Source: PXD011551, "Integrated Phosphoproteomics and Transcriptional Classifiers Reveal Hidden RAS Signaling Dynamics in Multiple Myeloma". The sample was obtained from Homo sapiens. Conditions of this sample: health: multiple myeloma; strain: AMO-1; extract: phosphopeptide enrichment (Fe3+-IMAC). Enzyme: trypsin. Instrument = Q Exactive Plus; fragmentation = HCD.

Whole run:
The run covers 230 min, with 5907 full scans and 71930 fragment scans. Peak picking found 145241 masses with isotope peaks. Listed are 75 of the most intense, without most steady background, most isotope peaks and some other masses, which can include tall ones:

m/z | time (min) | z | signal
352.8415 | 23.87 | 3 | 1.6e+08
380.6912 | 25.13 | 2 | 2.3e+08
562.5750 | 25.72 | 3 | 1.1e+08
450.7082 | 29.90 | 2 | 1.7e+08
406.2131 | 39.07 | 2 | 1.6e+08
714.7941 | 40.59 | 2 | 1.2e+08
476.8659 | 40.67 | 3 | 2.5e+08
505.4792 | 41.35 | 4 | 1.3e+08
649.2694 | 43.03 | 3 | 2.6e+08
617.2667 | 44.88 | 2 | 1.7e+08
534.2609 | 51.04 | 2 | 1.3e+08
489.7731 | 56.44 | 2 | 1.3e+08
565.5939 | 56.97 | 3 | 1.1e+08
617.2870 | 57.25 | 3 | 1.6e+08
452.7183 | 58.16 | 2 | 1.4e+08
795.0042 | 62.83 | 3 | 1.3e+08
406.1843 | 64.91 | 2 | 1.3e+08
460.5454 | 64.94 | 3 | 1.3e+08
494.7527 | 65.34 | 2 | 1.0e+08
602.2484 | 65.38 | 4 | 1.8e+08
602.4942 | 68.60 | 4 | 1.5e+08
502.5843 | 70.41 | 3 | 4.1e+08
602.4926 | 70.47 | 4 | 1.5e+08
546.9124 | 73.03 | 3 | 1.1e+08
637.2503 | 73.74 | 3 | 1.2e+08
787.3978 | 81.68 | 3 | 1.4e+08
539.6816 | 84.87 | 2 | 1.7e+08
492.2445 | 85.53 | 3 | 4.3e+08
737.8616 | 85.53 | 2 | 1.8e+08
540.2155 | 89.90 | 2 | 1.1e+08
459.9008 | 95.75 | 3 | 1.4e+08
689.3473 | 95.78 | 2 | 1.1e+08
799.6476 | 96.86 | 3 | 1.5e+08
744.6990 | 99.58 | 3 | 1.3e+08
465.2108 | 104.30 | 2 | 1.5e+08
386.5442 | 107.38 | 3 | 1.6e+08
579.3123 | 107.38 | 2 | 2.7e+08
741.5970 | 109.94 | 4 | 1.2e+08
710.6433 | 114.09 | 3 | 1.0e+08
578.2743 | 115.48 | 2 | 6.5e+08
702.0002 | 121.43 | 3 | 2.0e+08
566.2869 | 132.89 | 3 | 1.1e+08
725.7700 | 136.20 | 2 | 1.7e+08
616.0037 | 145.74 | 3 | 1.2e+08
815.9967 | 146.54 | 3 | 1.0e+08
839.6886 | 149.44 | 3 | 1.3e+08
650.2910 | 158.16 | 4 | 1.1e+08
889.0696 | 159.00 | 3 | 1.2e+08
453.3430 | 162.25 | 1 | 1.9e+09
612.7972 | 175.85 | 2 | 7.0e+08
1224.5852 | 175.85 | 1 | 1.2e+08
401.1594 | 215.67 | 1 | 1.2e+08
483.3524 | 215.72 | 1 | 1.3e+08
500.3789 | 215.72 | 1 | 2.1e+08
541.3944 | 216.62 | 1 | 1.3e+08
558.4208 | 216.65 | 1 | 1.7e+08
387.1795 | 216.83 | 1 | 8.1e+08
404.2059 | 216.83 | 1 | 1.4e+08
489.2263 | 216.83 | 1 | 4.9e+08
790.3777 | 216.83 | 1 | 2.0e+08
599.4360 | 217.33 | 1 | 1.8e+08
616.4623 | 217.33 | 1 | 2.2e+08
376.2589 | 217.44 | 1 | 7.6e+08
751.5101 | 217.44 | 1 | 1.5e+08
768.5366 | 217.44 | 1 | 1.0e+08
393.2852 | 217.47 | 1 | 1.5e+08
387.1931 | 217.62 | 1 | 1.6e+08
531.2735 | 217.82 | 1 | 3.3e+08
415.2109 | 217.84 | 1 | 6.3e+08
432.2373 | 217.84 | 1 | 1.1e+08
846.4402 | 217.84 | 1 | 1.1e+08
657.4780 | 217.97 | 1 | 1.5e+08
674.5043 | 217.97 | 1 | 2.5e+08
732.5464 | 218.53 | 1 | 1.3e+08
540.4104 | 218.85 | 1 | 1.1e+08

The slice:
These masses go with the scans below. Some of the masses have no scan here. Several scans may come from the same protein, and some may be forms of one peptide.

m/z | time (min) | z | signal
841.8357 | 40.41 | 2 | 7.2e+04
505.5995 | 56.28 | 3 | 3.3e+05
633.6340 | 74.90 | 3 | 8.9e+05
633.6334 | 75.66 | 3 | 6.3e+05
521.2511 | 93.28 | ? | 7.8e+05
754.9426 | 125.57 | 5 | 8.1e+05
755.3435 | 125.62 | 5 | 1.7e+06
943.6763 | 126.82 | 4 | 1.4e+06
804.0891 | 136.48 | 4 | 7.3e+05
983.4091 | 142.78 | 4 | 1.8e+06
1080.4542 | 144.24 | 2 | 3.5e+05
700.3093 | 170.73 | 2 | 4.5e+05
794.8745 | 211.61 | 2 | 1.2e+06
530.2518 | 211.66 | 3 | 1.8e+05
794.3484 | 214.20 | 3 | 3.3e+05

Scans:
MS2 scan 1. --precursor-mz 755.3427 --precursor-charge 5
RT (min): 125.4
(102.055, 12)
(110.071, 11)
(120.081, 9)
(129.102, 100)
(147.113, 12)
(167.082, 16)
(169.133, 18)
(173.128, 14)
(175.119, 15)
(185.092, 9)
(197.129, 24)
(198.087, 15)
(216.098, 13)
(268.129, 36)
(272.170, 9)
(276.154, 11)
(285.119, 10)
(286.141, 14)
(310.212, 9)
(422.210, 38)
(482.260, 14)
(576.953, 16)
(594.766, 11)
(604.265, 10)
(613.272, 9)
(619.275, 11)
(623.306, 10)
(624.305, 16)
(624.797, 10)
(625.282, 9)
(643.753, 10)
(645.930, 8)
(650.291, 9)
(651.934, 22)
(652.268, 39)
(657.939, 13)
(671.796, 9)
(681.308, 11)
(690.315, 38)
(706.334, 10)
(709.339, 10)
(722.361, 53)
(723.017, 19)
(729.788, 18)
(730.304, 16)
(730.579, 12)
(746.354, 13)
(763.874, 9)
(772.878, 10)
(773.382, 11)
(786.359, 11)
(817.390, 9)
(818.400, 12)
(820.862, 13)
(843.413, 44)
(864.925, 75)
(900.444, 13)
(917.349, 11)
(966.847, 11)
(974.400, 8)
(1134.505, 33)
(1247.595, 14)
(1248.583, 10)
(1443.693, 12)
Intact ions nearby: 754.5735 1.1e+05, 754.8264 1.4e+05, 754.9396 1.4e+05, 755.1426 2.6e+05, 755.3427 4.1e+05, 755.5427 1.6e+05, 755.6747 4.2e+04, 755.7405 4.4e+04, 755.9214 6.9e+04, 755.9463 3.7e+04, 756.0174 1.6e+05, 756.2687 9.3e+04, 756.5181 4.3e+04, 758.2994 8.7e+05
Assignment: KTSIKS(ph)HMSGS(ph)PGPGGSNTAPSTPVIGGSDKPGMEEK via the M+2 peak
Conf.: very low, 25%
Alternative assignments: KTSIKSHMS(ph)GS(ph)PGPGGSNTAPSTPVIGGSDKPGMEEK via the M+2 peak (very low, 20%); KTS(ph)IKSHMSGS(ph)PGPGGSNTAPSTPVIGGSDKPGMEEK via the M+2 peak (very low, 20%); KT(ph)SIKSHMSGS(ph)PGPGGSNTAPSTPVIGGSDKPGMEEK via the M+2 peak (very low, 5%)
Too few site-determining ions to place the modification firmly.
Source protein: Extended synaptotagmin-2 (ESYT2, A0FGR8), if the peptide is right
Peak identities (first sequence):
  102.055 imm E
  110.071 imm H
  129.102 y1-H2O
  147.113 y1
  268.129 internal PST-H2O
  276.154 y2
  286.141 internal PST
  310.212 internal PVI
  482.260 internal PSTPV
  576.953 y17+++
  624.305 y12++
  643.753 b11-H2O++
  657.939 b19+++
  690.315 y6
  722.361 y14++
  729.788 b13++
  763.874 y15-H2O++
  772.878 y15++
  773.382 y15++ isotope
  786.359 b16-H3PO4++
  818.400 y7
  864.925 y17++
  900.444 y18++
  1134.505 y11
  1247.595 y12
  1443.693 y14

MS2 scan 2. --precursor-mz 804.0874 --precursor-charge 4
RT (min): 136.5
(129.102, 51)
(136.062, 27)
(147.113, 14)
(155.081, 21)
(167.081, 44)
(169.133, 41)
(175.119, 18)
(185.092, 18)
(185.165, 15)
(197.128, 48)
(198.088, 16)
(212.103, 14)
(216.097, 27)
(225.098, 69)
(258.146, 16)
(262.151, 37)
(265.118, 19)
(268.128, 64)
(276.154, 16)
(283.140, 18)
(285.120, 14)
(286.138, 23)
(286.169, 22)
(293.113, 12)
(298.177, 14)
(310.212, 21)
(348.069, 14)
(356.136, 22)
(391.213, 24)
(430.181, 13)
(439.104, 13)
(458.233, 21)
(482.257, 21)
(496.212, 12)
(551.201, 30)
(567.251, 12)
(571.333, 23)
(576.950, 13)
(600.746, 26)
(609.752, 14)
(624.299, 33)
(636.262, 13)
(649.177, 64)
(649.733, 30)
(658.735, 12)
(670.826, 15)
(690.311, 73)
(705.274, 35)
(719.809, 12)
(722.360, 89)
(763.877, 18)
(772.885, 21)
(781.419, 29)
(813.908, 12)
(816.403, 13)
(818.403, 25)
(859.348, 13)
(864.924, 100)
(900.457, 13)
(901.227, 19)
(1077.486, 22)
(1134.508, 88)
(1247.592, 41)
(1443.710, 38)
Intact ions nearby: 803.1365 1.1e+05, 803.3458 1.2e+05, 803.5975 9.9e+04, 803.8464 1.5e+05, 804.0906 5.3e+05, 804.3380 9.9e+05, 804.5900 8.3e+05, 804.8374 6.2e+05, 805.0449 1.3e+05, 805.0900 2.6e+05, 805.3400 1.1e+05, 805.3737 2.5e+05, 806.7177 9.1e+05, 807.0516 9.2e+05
Assignment: SHMS(ph)GS(ph)PGPGGSNTAPSTPVIGGSDKPGMEEK
Conf.: fairly high, 95%
Source protein: Extended synaptotagmin-2 (ESYT2, A0FGR8)
Peak identities:
  129.102 y1-H2O
  147.113 y1
  155.081 internal PG
  167.081 internal PS-H2O
  169.133 internal PV-CO
  185.092 internal PS
  197.128 internal PV
  198.088 internal NT-H2O
  212.103 internal GPG
  216.097 internal NT
  225.098 b2
  258.146 y2-H2O
  268.128 internal PST-H2O
  276.154 y2
  286.138 internal PST
  298.177 internal TPV
  310.212 internal PVI
  356.136 b3
  482.257 internal PSTPV
  551.201 b12-H3PO4++
  576.950 y17+++
  624.299 y12++
  649.177 b6-H3PO4
  658.735 b14-H3PO4++
  690.311 y6
  722.360 y14++
  763.877 y15-H2O++
  772.885 y15++
  816.403 y16++
  818.403 y7
  864.924 y17++
  901.227 b8
  1077.486 y10
  1134.508 y11
  1247.592 y12
  1443.710 y14

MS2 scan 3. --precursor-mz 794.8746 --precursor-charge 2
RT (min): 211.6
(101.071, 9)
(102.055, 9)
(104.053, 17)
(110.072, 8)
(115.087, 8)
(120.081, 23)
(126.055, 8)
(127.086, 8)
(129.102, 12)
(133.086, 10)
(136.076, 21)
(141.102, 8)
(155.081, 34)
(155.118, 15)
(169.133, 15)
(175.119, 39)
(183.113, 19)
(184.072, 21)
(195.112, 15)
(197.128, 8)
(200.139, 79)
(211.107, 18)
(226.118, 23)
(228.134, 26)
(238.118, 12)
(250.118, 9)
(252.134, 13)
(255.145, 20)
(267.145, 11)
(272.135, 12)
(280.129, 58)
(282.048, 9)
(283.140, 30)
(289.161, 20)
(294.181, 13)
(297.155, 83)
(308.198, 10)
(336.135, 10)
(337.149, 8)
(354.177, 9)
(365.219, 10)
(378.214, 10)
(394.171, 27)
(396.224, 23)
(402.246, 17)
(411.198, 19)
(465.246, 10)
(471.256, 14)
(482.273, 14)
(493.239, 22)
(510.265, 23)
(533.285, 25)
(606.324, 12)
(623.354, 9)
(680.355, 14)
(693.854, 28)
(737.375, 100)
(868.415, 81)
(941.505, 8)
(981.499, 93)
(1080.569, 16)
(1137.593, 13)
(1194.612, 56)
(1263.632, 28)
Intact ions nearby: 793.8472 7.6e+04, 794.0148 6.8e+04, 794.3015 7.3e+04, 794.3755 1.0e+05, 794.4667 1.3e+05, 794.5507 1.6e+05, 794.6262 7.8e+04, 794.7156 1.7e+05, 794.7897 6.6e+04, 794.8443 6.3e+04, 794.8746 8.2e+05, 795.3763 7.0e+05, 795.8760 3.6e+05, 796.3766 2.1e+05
Assignment: NLS(ph)GGVLMGFMLNR
Conf.: high, 99%
Source protein: C-myc promoter-binding protein (DENND4A, Q7Z401)
Peak identities:
  104.053 imm M
  120.081 imm F
  175.119 y1
  200.139 a2
  211.107 b2-NH3
  228.134 b2
  272.135 y2-NH3
  282.048 internal S(ph)GG
  289.161 y2
  297.155 b3-H3PO4
  336.135 internal MGF
  354.177 b4-H3PO4
  402.246 y3
  411.198 b5-H3PO4
  510.265 b6-H3PO4
  533.285 y4
  623.354 b7-H3PO4
  680.355 y5
  737.375 y6
  868.415 y7
  981.499 y8
  1080.569 y9
  1137.593 y10
  1194.612 y11
  1263.632 y12-H3PO4

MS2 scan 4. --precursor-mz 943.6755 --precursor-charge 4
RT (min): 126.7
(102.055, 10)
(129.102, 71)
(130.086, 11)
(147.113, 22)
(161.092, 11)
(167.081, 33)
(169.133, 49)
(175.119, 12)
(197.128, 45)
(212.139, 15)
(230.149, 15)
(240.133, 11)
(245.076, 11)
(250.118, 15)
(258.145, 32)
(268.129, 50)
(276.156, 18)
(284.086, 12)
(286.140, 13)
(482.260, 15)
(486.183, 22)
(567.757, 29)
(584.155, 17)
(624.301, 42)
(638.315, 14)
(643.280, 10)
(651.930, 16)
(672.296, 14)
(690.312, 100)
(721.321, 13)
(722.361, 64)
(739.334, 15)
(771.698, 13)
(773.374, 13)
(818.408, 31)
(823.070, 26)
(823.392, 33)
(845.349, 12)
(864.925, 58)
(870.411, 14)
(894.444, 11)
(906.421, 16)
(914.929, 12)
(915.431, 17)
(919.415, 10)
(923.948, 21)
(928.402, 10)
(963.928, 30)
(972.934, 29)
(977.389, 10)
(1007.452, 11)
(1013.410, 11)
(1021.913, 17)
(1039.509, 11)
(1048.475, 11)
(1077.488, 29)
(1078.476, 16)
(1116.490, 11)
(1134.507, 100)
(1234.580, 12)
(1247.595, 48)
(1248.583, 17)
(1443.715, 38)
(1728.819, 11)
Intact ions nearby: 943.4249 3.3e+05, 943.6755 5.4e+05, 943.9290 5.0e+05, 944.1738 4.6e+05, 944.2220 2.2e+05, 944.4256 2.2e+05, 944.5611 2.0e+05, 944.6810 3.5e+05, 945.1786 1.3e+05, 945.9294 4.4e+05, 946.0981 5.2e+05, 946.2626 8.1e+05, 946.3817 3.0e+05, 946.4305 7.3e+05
Assignment: KTSIKS(ph)HMSGS(ph)PGPGGSNTAPSTPVIGGSDKPGMEEK via the M+1 peak
Conf.: very low, 20%
Alternative assignments: KTSIKSHMS(ph)GS(ph)PGPGGSNTAPSTPVIGGSDKPGMEEK via the M+1 peak (very low, 20%); KTS(ph)IKSHMSGS(ph)PGPGGSNTAPSTPVIGGSDKPGMEEK via the M+1 peak (very low, 15%); KTSIKSHMSGS(ph)PGPGGS(ph)NTAPSTPVIGGSDKPGMEEK via the M+1 peak (very low, 10%)
Too few site-determining ions to place the modification firmly.
Source protein: Extended synaptotagmin-2 (ESYT2, A0FGR8), if the peptide is right
Peak identities (first sequence):
  102.055 imm E
  129.102 y1-H2O
  130.086 y1-NH3
  147.113 y1
  169.133 internal PV-CO
  197.128 internal PV
  212.139 b2-H2O
  230.149 b2
  258.145 y2-H2O
  268.129 internal PST-H2O
  276.156 y2
  286.140 internal PST
  482.260 internal PSTPV
  567.757 y11++
  624.301 y12++
  672.296 y6-H2O
  690.312 y6
  722.361 y14++
  771.698 y24+++
  818.408 y7
  823.070 y26+++
  864.925 y17++
  915.431 y8-H2O
  972.934 b20-H3PO4++
  977.389 b19-H2O++
  1013.410 b20-NH3++
  1021.913 b20++
  1077.488 y10
  1116.490 y11-H2O
  1134.507 y11
  1247.595 y12
  1443.715 y14

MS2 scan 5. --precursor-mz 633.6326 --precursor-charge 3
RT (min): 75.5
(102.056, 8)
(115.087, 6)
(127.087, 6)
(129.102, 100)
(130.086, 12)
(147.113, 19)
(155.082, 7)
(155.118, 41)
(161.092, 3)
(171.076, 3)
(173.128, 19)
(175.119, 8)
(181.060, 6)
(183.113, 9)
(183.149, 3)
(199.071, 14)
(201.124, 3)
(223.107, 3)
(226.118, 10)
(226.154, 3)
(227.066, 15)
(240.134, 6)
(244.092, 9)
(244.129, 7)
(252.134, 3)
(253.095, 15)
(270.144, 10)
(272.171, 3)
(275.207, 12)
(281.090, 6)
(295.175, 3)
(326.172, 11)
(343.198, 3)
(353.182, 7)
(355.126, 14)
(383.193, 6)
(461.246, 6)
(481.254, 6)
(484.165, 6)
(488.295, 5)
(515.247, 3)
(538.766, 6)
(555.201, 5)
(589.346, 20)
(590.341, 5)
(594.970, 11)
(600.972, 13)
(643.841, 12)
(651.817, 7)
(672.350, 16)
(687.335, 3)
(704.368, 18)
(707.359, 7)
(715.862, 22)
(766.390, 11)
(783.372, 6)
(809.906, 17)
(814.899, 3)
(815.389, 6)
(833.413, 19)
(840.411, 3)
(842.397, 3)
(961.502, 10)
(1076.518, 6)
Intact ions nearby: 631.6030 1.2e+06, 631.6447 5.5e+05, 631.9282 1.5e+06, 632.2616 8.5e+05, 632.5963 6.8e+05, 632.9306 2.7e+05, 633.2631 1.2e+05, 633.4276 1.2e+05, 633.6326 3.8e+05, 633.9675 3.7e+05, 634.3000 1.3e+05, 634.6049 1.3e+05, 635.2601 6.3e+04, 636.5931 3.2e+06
Assignment: S(ph)ISTSGPLDKEDTGRQK
Conf.: high, 98%
Source protein: C-myc promoter-binding protein (DENND4A, Q7Z401)
Peak identities:
  102.056 imm E
  127.087 internal GP-CO
  129.102 y1-H2O
  130.086 y1-NH3
  147.113 y1
  155.082 internal GP
  173.128 internal IS-CO
  183.113 b2-H3PO4
  201.124 internal IS
  244.129 internal DK
  253.095 a2
  270.144 b3-H3PO4
  281.090 b2
  295.175 y5++
  326.172 internal PLD
  383.193 internal GPLD
  481.254 y8++
  488.295 y4
  515.247 b6-H3PO4
  538.766 y9++
  589.346 y5
  600.972 prec-H3PO4+++
  643.841 y11++
  672.350 y12++
  687.335 y6-NH3
  704.368 y6
  707.359 y13-NH3++
  715.862 y13++
  766.390 y14++
  809.906 y15++
  815.389 y7-H2O
  833.413 y7
  840.411 b9-H3PO4
  961.502 y8
  1076.518 y9

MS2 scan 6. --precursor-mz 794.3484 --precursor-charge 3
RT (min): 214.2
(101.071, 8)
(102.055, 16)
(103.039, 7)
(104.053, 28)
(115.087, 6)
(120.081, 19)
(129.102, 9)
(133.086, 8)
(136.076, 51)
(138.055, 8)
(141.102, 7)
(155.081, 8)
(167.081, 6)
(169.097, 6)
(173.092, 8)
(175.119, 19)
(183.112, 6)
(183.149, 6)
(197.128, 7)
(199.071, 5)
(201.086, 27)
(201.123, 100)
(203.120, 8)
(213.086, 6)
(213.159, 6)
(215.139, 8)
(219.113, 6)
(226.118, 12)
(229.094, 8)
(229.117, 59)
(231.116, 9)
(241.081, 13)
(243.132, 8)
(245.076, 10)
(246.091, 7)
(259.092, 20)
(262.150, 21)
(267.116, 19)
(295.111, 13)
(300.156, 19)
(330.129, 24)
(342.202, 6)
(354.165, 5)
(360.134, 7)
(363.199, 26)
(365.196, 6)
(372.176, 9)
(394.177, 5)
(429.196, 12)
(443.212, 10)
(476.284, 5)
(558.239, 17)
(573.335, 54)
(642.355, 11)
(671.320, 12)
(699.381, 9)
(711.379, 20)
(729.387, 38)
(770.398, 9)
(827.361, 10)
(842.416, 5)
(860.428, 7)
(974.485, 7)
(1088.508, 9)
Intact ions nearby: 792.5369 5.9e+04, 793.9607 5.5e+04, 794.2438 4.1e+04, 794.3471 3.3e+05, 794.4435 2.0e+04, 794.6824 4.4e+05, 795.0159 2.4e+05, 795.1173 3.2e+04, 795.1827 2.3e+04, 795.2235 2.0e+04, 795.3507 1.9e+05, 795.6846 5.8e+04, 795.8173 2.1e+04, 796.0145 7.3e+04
Assignment: DLAEEIVMYMNNMSS(ph)PLTSR
Conf.: fairly high, 95%
Source protein: C-myc promoter-binding protein (DENND4A, Q7Z401)
Peak identities:
  102.055 imm E
  104.053 imm M
  136.076 imm Y
  173.092 internal AE-CO
  175.119 y1
  197.128 internal LT-H2O
  201.086 internal AE
  201.123 a2
  203.120 internal VM-CO
  213.159 internal IV
  215.139 internal LT
  229.094 internal NN
  229.117 b2
  231.116 internal VM
  241.081 internal EE-H2O
  243.132 internal EI
  246.091 internal MN
  259.092 internal EE
  262.150 y2
  267.116 internal MY-CO
  295.111 internal MY
  300.156 b3
  330.129 internal AEE
  342.202 internal EIV
  354.165 internal EEI-H2O
  360.134 internal MNN
  363.199 y3
  365.196 y7-H3PO4++
  372.176 internal EEI
  394.177 internal VMY
  429.196 b4
  443.212 internal LAEE
  476.284 y4
  558.239 b5
  573.335 y5
  642.355 y6-H3PO4
  671.320 b6
  729.387 y7-H3PO4
  770.398 b7
  827.361 y7
  860.428 y8-H3PO4
  974.485 y9-H3PO4
  1088.508 y10-H3PO4

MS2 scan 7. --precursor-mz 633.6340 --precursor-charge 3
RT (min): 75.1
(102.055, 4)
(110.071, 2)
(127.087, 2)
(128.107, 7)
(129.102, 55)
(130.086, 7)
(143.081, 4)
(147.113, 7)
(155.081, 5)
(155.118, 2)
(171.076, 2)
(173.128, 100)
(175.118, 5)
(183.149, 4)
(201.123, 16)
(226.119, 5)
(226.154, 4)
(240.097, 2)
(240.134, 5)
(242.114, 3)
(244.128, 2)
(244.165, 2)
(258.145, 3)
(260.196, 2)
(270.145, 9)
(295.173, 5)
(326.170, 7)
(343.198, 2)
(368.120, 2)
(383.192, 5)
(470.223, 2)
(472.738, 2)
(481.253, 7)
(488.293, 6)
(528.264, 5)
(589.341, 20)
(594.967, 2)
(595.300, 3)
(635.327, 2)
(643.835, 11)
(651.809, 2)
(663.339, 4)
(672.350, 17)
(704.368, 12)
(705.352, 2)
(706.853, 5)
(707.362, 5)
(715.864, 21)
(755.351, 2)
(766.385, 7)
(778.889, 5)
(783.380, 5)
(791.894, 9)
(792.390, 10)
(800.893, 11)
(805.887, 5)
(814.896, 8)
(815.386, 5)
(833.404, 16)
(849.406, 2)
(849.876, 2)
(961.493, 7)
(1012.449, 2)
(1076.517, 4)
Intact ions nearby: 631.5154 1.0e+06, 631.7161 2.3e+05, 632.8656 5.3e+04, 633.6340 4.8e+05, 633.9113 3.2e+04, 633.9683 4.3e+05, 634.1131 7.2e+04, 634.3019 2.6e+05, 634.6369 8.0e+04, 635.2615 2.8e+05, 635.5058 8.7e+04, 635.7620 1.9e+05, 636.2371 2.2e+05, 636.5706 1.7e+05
Same precursor as scan 5 and at about the same time. A modification may sit on another residue here, which would move the fragments between the two sites. Recurring here: that scan's y7, y8, y8++, y9, y11++, y12++, y13++ and y14++.
Assignment: SIS(ph)TSGPLDKEDTGRQK
Conf.: high, 99%
Source protein: C-myc promoter-binding protein (DENND4A, Q7Z401)
Peak identities:
  102.055 imm E
  127.087 internal GP-CO
  129.102 y1-H2O
  130.086 y1-NH3
  147.113 y1
  155.081 internal GP
  173.128 a2
  201.123 b2
  242.114 internal SGP
  244.128 internal DK
  258.145 y2-NH3
  270.145 b3-H3PO4
  295.173 y5++
  326.170 internal PLD
  368.120 b3
  383.192 internal GPLD
  472.738 y8-NH3++
  481.253 y8++
  488.293 y4
  589.341 y5
  595.300 y10++
  635.327 y11-NH3++
  643.835 y11++
  663.339 y12-H2O++
  672.350 y12++
  704.368 y6
  706.853 y13-H2O++
  707.362 y13-NH3++
  715.864 y13++
  766.385 y14++
  800.893 y15-H3PO4++
  815.386 y7-H2O
  833.404 y7
  849.876 y15++
  961.493 y8
  1076.517 y9

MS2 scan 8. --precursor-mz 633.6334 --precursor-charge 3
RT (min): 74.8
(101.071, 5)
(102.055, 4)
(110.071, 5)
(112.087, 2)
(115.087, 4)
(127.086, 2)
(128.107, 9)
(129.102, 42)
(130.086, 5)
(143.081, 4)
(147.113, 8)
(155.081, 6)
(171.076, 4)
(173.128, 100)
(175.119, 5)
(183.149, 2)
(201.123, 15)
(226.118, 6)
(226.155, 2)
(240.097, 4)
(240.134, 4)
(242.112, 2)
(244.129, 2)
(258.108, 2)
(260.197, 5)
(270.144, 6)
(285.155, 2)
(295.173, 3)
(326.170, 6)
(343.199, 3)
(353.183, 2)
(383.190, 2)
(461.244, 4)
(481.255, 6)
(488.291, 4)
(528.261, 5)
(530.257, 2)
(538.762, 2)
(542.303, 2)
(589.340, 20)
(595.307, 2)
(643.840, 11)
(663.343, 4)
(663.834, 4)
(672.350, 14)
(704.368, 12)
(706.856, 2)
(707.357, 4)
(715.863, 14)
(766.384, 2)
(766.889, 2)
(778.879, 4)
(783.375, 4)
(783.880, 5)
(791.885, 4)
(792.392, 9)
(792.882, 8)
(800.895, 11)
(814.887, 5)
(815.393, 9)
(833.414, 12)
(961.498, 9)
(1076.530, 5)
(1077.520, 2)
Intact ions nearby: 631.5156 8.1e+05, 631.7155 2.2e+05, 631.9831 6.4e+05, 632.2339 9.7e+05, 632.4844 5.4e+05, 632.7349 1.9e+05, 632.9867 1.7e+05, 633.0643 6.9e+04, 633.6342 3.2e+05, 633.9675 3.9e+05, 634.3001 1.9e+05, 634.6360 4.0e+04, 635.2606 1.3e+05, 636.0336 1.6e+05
The same precursor as scan 7 and at about the same time. The peaks in common include scan 7's y8, y8++, y9, y10++, y11++, y12++, y13++ and y14++.
Assignment: SIS(ph)TSGPLDKEDTGRQK
Conf.: fairly high, 95%
Source protein: C-myc promoter-binding protein (DENND4A, Q7Z401)
Peak identities:
  101.071 imm Q
  102.055 imm E
  112.087 imm R-NH3
  127.086 internal GP-CO
  129.102 y1-H2O
  130.086 y1-NH3
  147.113 y1
  155.081 internal GP
  173.128 a2
  201.123 b2
  242.112 internal SGP
  244.129 internal DK
  270.144 b3-H3PO4
  295.173 y5++
  326.170 internal PLD
  383.190 internal GPLD
  481.255 y8++
  488.291 y4
  530.257 y9-NH3++
  538.762 y9++
  589.340 y5
  595.307 y10++
  643.840 y11++
  663.343 y12-H2O++
  663.834 y12-NH3++
  672.350 y12++
  704.368 y6
  706.856 y13-H2O++
  707.357 y13-NH3++
  715.863 y13++
  766.384 y14++
  766.889 y14++ isotope
  800.895 y15-H3PO4++
  815.393 y7-H2O
  833.414 y7
  961.498 y8
  1076.530 y9

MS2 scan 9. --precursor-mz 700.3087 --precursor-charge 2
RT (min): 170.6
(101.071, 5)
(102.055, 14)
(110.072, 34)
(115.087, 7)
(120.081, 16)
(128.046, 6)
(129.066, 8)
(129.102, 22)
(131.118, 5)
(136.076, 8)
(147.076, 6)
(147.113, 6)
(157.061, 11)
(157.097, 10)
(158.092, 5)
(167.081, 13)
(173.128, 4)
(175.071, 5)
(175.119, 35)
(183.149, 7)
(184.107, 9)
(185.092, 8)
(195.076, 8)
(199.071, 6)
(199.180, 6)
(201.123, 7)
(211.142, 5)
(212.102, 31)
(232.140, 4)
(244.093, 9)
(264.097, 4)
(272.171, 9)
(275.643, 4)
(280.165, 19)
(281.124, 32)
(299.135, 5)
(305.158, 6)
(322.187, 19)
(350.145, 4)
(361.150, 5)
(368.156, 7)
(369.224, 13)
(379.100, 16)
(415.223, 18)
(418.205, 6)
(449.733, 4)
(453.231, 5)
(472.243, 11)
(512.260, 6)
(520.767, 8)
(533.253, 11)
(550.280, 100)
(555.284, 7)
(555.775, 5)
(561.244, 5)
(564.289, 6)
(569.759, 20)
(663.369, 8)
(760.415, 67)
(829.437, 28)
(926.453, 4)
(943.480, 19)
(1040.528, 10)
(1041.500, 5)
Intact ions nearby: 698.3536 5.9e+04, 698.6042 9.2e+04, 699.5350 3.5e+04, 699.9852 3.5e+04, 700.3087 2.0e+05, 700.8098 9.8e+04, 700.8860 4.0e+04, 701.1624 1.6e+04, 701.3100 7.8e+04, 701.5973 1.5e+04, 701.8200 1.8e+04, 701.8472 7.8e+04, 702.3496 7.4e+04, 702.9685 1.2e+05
Assignment: SSSPNS(ph)PLPMFR
Conf.: high, 99%
Source protein: C-myc promoter-binding protein (DENND4A, Q7Z401)
Peak identities:
  120.081 imm F
  147.076 a2
  157.061 b2-H2O
  157.097 internal SP-CO
  158.092 y1-NH3
  167.081 internal SP-H2O
  175.071 b2
  175.119 y1
  183.149 internal PL-CO
  184.107 internal PN-CO
  185.092 internal SP
  211.142 internal PL
  212.102 internal PN
  244.093 b3-H2O
  281.124 internal SPN-H2O
  299.135 internal SPN
  305.158 y2-NH3
  322.187 y2
  379.100 internal PNS(ph)
  415.223 y7-H3PO4++
  453.231 y3
  472.243 y8-H3PO4++
  520.767 y9-H3PO4++
  533.253 y4-NH3
  550.280 y4
  561.244 y9-NH3++
  564.289 y10-H3PO4++
  569.759 y9++
  663.369 y5
  760.415 y6
  829.437 y7-H3PO4
  943.480 y8-H3PO4
  1040.528 y9-H3PO4

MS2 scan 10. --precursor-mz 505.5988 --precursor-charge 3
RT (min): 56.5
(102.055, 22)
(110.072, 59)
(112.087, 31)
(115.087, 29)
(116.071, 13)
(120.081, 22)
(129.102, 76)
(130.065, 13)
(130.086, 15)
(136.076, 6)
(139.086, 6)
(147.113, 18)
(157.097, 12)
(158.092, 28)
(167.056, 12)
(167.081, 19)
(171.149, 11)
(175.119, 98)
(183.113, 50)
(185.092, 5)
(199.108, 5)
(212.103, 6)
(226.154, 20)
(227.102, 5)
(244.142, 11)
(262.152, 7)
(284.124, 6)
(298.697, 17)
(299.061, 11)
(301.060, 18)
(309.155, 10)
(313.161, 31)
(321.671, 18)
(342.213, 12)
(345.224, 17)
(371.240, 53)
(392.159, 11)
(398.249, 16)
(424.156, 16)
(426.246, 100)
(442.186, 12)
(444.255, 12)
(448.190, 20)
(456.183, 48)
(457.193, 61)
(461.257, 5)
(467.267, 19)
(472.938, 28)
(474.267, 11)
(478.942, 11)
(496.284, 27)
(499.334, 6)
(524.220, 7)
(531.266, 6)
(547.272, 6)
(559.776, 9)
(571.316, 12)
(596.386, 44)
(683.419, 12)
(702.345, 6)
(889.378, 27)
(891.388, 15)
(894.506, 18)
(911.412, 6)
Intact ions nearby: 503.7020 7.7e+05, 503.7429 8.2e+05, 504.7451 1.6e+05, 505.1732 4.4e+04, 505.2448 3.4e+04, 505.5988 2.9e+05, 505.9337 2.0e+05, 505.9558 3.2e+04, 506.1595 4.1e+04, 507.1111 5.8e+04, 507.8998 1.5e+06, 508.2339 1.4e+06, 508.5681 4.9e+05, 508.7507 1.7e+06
Assignment: RSS(ph)LPPNSPKPVR
Conf.: fairly high, 90%
Alternative assignments: RS(ph)SLPPNSPKPVR (very low, 10%)
Too few site-determining ions to place the modification firmly.
Source protein: C-myc promoter-binding protein (DENND4A, Q7Z401)
Peak identities (first sequence):
  112.087 imm R-NH3
  158.092 y1-NH3
  175.119 y1
  244.142 b2
  262.152 b5-H3PO4++
  298.697 y5++
  309.155 internal PPN
  313.161 b3-H3PO4
  342.213 y6++
  371.240 y3
  426.246 b4-H3PO4
  472.938 prec-H3PO4+++
  496.284 y9++
  499.334 y4
  524.220 b4
  596.386 y5
  683.419 y6
  894.506 y8

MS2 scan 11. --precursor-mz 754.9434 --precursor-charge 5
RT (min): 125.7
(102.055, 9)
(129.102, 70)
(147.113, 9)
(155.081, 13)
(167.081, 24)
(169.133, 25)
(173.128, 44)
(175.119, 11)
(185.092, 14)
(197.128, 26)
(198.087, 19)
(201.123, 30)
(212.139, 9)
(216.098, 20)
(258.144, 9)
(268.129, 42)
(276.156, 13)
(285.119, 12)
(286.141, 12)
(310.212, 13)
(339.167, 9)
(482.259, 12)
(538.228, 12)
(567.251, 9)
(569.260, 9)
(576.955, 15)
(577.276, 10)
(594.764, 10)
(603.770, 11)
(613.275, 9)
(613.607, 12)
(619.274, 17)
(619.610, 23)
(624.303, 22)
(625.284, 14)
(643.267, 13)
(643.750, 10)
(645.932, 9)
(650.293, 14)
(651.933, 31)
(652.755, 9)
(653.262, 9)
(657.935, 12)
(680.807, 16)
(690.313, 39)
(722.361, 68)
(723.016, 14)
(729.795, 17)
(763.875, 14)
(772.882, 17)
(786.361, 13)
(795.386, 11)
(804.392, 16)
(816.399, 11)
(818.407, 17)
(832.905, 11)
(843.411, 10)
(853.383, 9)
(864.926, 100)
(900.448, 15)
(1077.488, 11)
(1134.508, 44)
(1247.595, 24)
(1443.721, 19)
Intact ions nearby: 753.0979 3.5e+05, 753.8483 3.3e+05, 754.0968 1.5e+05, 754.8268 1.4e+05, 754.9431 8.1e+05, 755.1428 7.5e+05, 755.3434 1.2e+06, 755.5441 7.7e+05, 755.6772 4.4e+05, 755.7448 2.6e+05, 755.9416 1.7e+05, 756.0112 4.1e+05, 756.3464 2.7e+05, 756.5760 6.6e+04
Assignment: KTSIKS(ph)HMSGS(ph)PGPGGSNTAPSTPVIGGSDKPGMEEK
Conf.: very low, 30%
Alternative assignments: KTS(ph)IKSHMSGS(ph)PGPGGSNTAPSTPVIGGSDKPGMEEK (very low, 20%); KTSIKSHMS(ph)GS(ph)PGPGGSNTAPSTPVIGGSDKPGMEEK (very low, 20%); KT(ph)SIKSHMSGS(ph)PGPGGSNTAPSTPVIGGSDKPGMEEK (very low, 10%)
Too few site-determining ions to place the modification firmly.
Source protein: Extended synaptotagmin-2 (ESYT2, A0FGR8), if the peptide is right
Peak identities (first sequence):
  102.055 imm E
  129.102 y1-H2O
  147.113 y1
  155.081 internal PG
  167.081 internal PS-H2O
  169.133 internal PV-CO
  173.128 internal SI-CO
  185.092 internal PS
  197.128 internal PV
  198.087 internal NT-H2O
  201.123 internal SI
  212.139 b2-H2O
  216.098 internal NT
  258.144 y2-H2O
  268.129 internal PST-H2O
  276.156 y2
  286.141 internal PST
  310.212 internal PVI
  482.259 internal PSTPV
  538.228 b15+++
  569.260 b10++
  576.955 y17+++
  603.770 b11-H3PO4++
  624.303 y12++
  643.750 b11-H2O++
  652.755 b11++
  653.262 b11++ isotope
  657.935 b19+++
  680.807 b13-H3PO4++
  690.313 y6
  722.361 y14++
  729.795 b13++
  763.875 y15-H2O++
  772.882 y15++
  786.361 b16-H3PO4++
  816.399 y16++
  818.407 y7
  864.926 y17++
  900.448 y18++
  1077.488 y10
  1134.508 y11
  1247.595 y12
  1443.721 y14

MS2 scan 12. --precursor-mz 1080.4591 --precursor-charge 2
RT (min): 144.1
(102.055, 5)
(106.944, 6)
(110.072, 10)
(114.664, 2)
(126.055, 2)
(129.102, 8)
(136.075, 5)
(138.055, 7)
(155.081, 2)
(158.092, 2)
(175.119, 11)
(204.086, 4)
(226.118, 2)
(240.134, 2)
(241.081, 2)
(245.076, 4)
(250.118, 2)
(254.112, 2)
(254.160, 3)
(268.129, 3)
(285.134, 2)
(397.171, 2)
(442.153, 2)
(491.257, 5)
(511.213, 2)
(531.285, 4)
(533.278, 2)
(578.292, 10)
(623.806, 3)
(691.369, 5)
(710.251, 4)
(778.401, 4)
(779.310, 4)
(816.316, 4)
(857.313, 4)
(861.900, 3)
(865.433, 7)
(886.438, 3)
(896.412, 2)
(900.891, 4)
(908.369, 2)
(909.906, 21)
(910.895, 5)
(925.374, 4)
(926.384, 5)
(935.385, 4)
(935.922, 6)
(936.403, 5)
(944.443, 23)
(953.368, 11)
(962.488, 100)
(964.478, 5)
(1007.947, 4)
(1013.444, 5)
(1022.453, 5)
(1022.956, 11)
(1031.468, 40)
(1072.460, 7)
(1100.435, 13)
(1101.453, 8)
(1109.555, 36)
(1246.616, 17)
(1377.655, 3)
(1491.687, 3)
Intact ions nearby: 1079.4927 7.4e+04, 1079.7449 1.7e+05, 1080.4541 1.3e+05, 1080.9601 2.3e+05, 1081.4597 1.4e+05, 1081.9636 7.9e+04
Assignment: SSPS(ph)TENMHFPSSISSQTR
Conf.: very low, 30%
Alternative assignments: SSPST(ph)ENMHFPSSISSQTR (very low, 25%); S(ph)SPSTENMHFPSSISSQTR (very low, 25%); SS(ph)PSTENMHFPSSISSQTR (very low, 15%)
Too few site-determining ions to place the modification firmly.
Source protein: C-myc promoter-binding protein (DENND4A, Q7Z401)
Peak identities (first sequence):
  102.055 imm E
  110.072 imm H
  158.092 y1-NH3
  175.119 y1
  254.112 b3-H2O
  285.134 internal HF
  491.257 y4
  578.292 y5
  623.806 y11++
  691.369 y6
  778.401 y7
  816.316 b8-H3PO4
  865.433 y8
  944.443 y17-H3PO4++
  953.368 b9-H3PO4
  962.488 y9
  1031.468 prec-H3PO4++
  1100.435 b10-H3PO4
  1109.555 y10
  1246.616 y11
  1377.655 y12
  1491.687 y13

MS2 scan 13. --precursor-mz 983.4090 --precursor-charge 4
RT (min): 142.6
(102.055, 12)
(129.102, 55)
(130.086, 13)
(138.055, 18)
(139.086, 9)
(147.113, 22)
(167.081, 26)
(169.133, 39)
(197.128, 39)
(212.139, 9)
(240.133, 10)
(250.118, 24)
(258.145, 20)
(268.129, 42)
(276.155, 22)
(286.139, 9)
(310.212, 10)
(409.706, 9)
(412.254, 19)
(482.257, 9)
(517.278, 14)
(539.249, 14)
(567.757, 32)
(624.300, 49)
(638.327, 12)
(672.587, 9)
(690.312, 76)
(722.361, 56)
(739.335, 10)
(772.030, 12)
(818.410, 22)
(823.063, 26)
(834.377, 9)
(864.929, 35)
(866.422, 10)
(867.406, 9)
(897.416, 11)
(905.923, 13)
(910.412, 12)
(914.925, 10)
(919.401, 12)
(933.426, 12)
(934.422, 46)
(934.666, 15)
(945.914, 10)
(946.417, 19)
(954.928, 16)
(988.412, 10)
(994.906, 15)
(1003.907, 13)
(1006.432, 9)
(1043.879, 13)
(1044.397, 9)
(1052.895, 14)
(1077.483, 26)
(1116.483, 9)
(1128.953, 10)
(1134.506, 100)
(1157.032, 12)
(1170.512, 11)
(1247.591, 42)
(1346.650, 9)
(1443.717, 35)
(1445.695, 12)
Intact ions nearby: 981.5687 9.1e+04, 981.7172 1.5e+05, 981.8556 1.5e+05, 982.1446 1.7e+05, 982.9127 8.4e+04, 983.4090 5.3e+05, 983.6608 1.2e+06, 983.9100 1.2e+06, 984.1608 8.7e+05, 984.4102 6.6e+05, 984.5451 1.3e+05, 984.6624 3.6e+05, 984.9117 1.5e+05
Assignment: KTS(ph)IKS(ph)HMS(ph)GS(ph)PGPGGSNTAPSTPVIGGSDKPGMEEK
Conf.: very low, 20%
Alternative assignments: KTS(ph)IKSHMS(ph)GS(ph)PGPGGS(ph)NTAPSTPVIGGSDKPGMEEK (very low, 20%); KTS(ph)IKS(ph)HMSGS(ph)PGPGGS(ph)NTAPSTPVIGGSDKPGMEEK (very low, 10%); KTS(ph)IKSHMS(ph)GS(ph)PGPGGSNT(ph)APSTPVIGGSDKPGMEEK (very low, 10%)
Too few site-determining ions to place the modification firmly.
Source protein: Extended synaptotagmin-2 (ESYT2, A0FGR8), if the peptide is right
Peak identities (first sequence):
  102.055 imm E
  129.102 y1-H2O
  130.086 y1-NH3
  147.113 y1
  169.133 internal PV-CO
  197.128 internal PV
  212.139 b2-H2O
  258.145 y2-H2O
  268.129 internal PST-H2O
  276.155 y2
  286.139 internal PST
  310.212 internal PVI
  409.706 y7++
  412.254 b4-H3PO4
  482.257 internal PSTPV
  539.249 y10++
  567.757 y11++
  624.300 y12++
  638.327 b5
  690.312 y6
  722.361 y14++
  818.410 y7
  823.063 y26+++
  864.929 y17++
  933.426 y8
  1052.895 b20-H3PO4++
  1077.483 y10
  1134.506 y11
  1247.591 y12
  1346.650 y13
  1443.717 y14

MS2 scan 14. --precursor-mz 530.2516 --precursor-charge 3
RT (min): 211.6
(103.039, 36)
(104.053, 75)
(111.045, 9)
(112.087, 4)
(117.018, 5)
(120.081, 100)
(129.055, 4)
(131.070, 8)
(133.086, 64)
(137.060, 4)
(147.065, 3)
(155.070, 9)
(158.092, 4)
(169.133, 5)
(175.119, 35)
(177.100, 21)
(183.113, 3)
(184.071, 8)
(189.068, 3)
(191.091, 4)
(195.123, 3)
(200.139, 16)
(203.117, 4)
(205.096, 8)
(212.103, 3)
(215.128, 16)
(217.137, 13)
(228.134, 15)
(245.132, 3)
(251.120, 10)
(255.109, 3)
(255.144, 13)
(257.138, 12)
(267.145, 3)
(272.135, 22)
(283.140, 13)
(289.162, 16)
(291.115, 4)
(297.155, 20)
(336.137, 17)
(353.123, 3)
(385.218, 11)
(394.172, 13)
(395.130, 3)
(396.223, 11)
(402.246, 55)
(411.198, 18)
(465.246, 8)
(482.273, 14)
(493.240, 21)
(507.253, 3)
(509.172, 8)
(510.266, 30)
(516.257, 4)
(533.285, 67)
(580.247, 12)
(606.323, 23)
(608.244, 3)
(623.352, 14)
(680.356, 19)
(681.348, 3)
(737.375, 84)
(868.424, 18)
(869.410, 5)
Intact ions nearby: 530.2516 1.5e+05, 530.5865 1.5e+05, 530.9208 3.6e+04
The same neutral mass as scan 3, at another charge and at about the same time. Shared peaks include that scan's b2, y1, y2, y3, y4, y5, y6 and y7.
Assignment: NLS(ph)GGVLMGFMLNR
Conf.: high, 99%
Source protein: C-myc promoter-binding protein (DENND4A, Q7Z401)
Peak identities:
  104.053 imm M
  112.087 imm R-NH3
  120.081 imm F
  158.092 y1-NH3
  175.119 y1
  189.068 internal MG
  200.139 a2
  205.096 internal GF
  217.137 internal LM-CO
  228.134 b2
  245.132 internal LM
  267.145 y4++
  272.135 y2-NH3
  289.162 y2
  297.155 b3-H3PO4
  336.137 internal MGF
  385.218 y3-NH3
  395.130 b3
  402.246 y3
  411.198 b5-H3PO4
  509.172 b5
  510.266 b6-H3PO4
  516.257 y4-NH3
  533.285 y4
  580.247 a6
  608.244 b6
  623.352 b7-H3PO4
  680.356 y5
  737.375 y6
  868.424 y7

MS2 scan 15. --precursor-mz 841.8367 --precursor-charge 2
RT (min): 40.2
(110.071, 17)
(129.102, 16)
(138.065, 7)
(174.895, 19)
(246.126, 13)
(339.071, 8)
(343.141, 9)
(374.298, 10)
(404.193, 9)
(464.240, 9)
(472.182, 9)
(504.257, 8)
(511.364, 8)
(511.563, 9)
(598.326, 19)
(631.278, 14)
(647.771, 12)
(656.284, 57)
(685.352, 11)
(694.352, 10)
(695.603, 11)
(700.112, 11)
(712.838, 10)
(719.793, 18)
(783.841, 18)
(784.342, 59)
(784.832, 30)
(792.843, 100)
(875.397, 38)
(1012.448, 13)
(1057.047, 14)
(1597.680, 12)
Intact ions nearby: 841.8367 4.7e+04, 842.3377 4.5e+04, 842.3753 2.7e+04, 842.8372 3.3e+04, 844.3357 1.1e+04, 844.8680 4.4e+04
Assignment: KGSDC(cam)SS(ph)LSESESTK via the M+1 peak
Conf.: very low, 10%
Alternative assignments: KGSDC(cam)SSLS(ph)ESESTK via the M+1 peak (very low, 10%); KGS(ph)DC(cam)SSLSESESTK via the M+1 peak (very low, 10%); KGSDC(cam)S(ph)SLSESESTK via the M+1 peak (very low, 10%)
Too few site-determining ions to place the modification firmly.
Source protein: C-myc promoter-binding protein (DENND4A, Q7Z401), if the peptide is right
Peak identities (first sequence):
  129.102 y1-H2O
  464.240 y4
  656.284 y12-H3PO4++

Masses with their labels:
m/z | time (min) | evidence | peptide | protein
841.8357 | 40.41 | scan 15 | KGSDC(cam)SS(ph)LSESESTK via the M+1 peak (only a guess) | DENND4A, if the peptide is right
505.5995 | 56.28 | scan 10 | RSS(ph)LPPNSPKPVR (site uncertain) | DENND4A
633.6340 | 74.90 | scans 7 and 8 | SIS(ph)TSGPLDKEDTGRQK | DENND4A
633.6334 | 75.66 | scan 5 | S(ph)ISTSGPLDKEDTGRQK | DENND4A
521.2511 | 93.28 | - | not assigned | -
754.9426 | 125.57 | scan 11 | KTSIKS(ph)HMSGS(ph)PGPGGSNTAPSTPVIGGSDKPGMEEK (only a guess) | ESYT2, if the peptide is right
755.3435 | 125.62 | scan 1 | KTSIKS(ph)HMSGS(ph)PGPGGSNTAPSTPVIGGSDKPGMEEK via the M+2 peak (only a guess) | ESYT2, if the peptide is right
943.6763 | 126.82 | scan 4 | KTSIKS(ph)HMSGS(ph)PGPGGSNTAPSTPVIGGSDKPGMEEK via the M+1 peak (only a guess) | ESYT2, if the peptide is right
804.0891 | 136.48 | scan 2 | SHMS(ph)GS(ph)PGPGGSNTAPSTPVIGGSDKPGMEEK | ESYT2
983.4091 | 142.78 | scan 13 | KTS(ph)IKS(ph)HMS(ph)GS(ph)PGPGGSNTAPSTPVIGGSDKPGMEEK (only a guess) | ESYT2, if the peptide is right
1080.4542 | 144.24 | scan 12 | SSPS(ph)TENMHFPSSISSQTR (site uncertain) | DENND4A
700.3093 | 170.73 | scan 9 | SSSPNS(ph)PLPMFR | DENND4A
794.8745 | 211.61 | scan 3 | NLS(ph)GGVLMGFMLNR | DENND4A
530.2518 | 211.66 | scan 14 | NLS(ph)GGVLMGFMLNR | DENND4A
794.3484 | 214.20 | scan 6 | DLAEEIVMYMNNMSS(ph)PLTSR | DENND4A

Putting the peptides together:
- Scans 3, 5, 6, 7, 8, 9, 10, 12 and 14: 6 peptides of C-myc promoter-binding protein (DENND4A, Q7Z401). These scans cover residues 726-737, 1033-1046, 1203-1222, 1249-1261, 1508-1526 and 1587-1603 of its 1863 residues. Scan 15 may belong here too.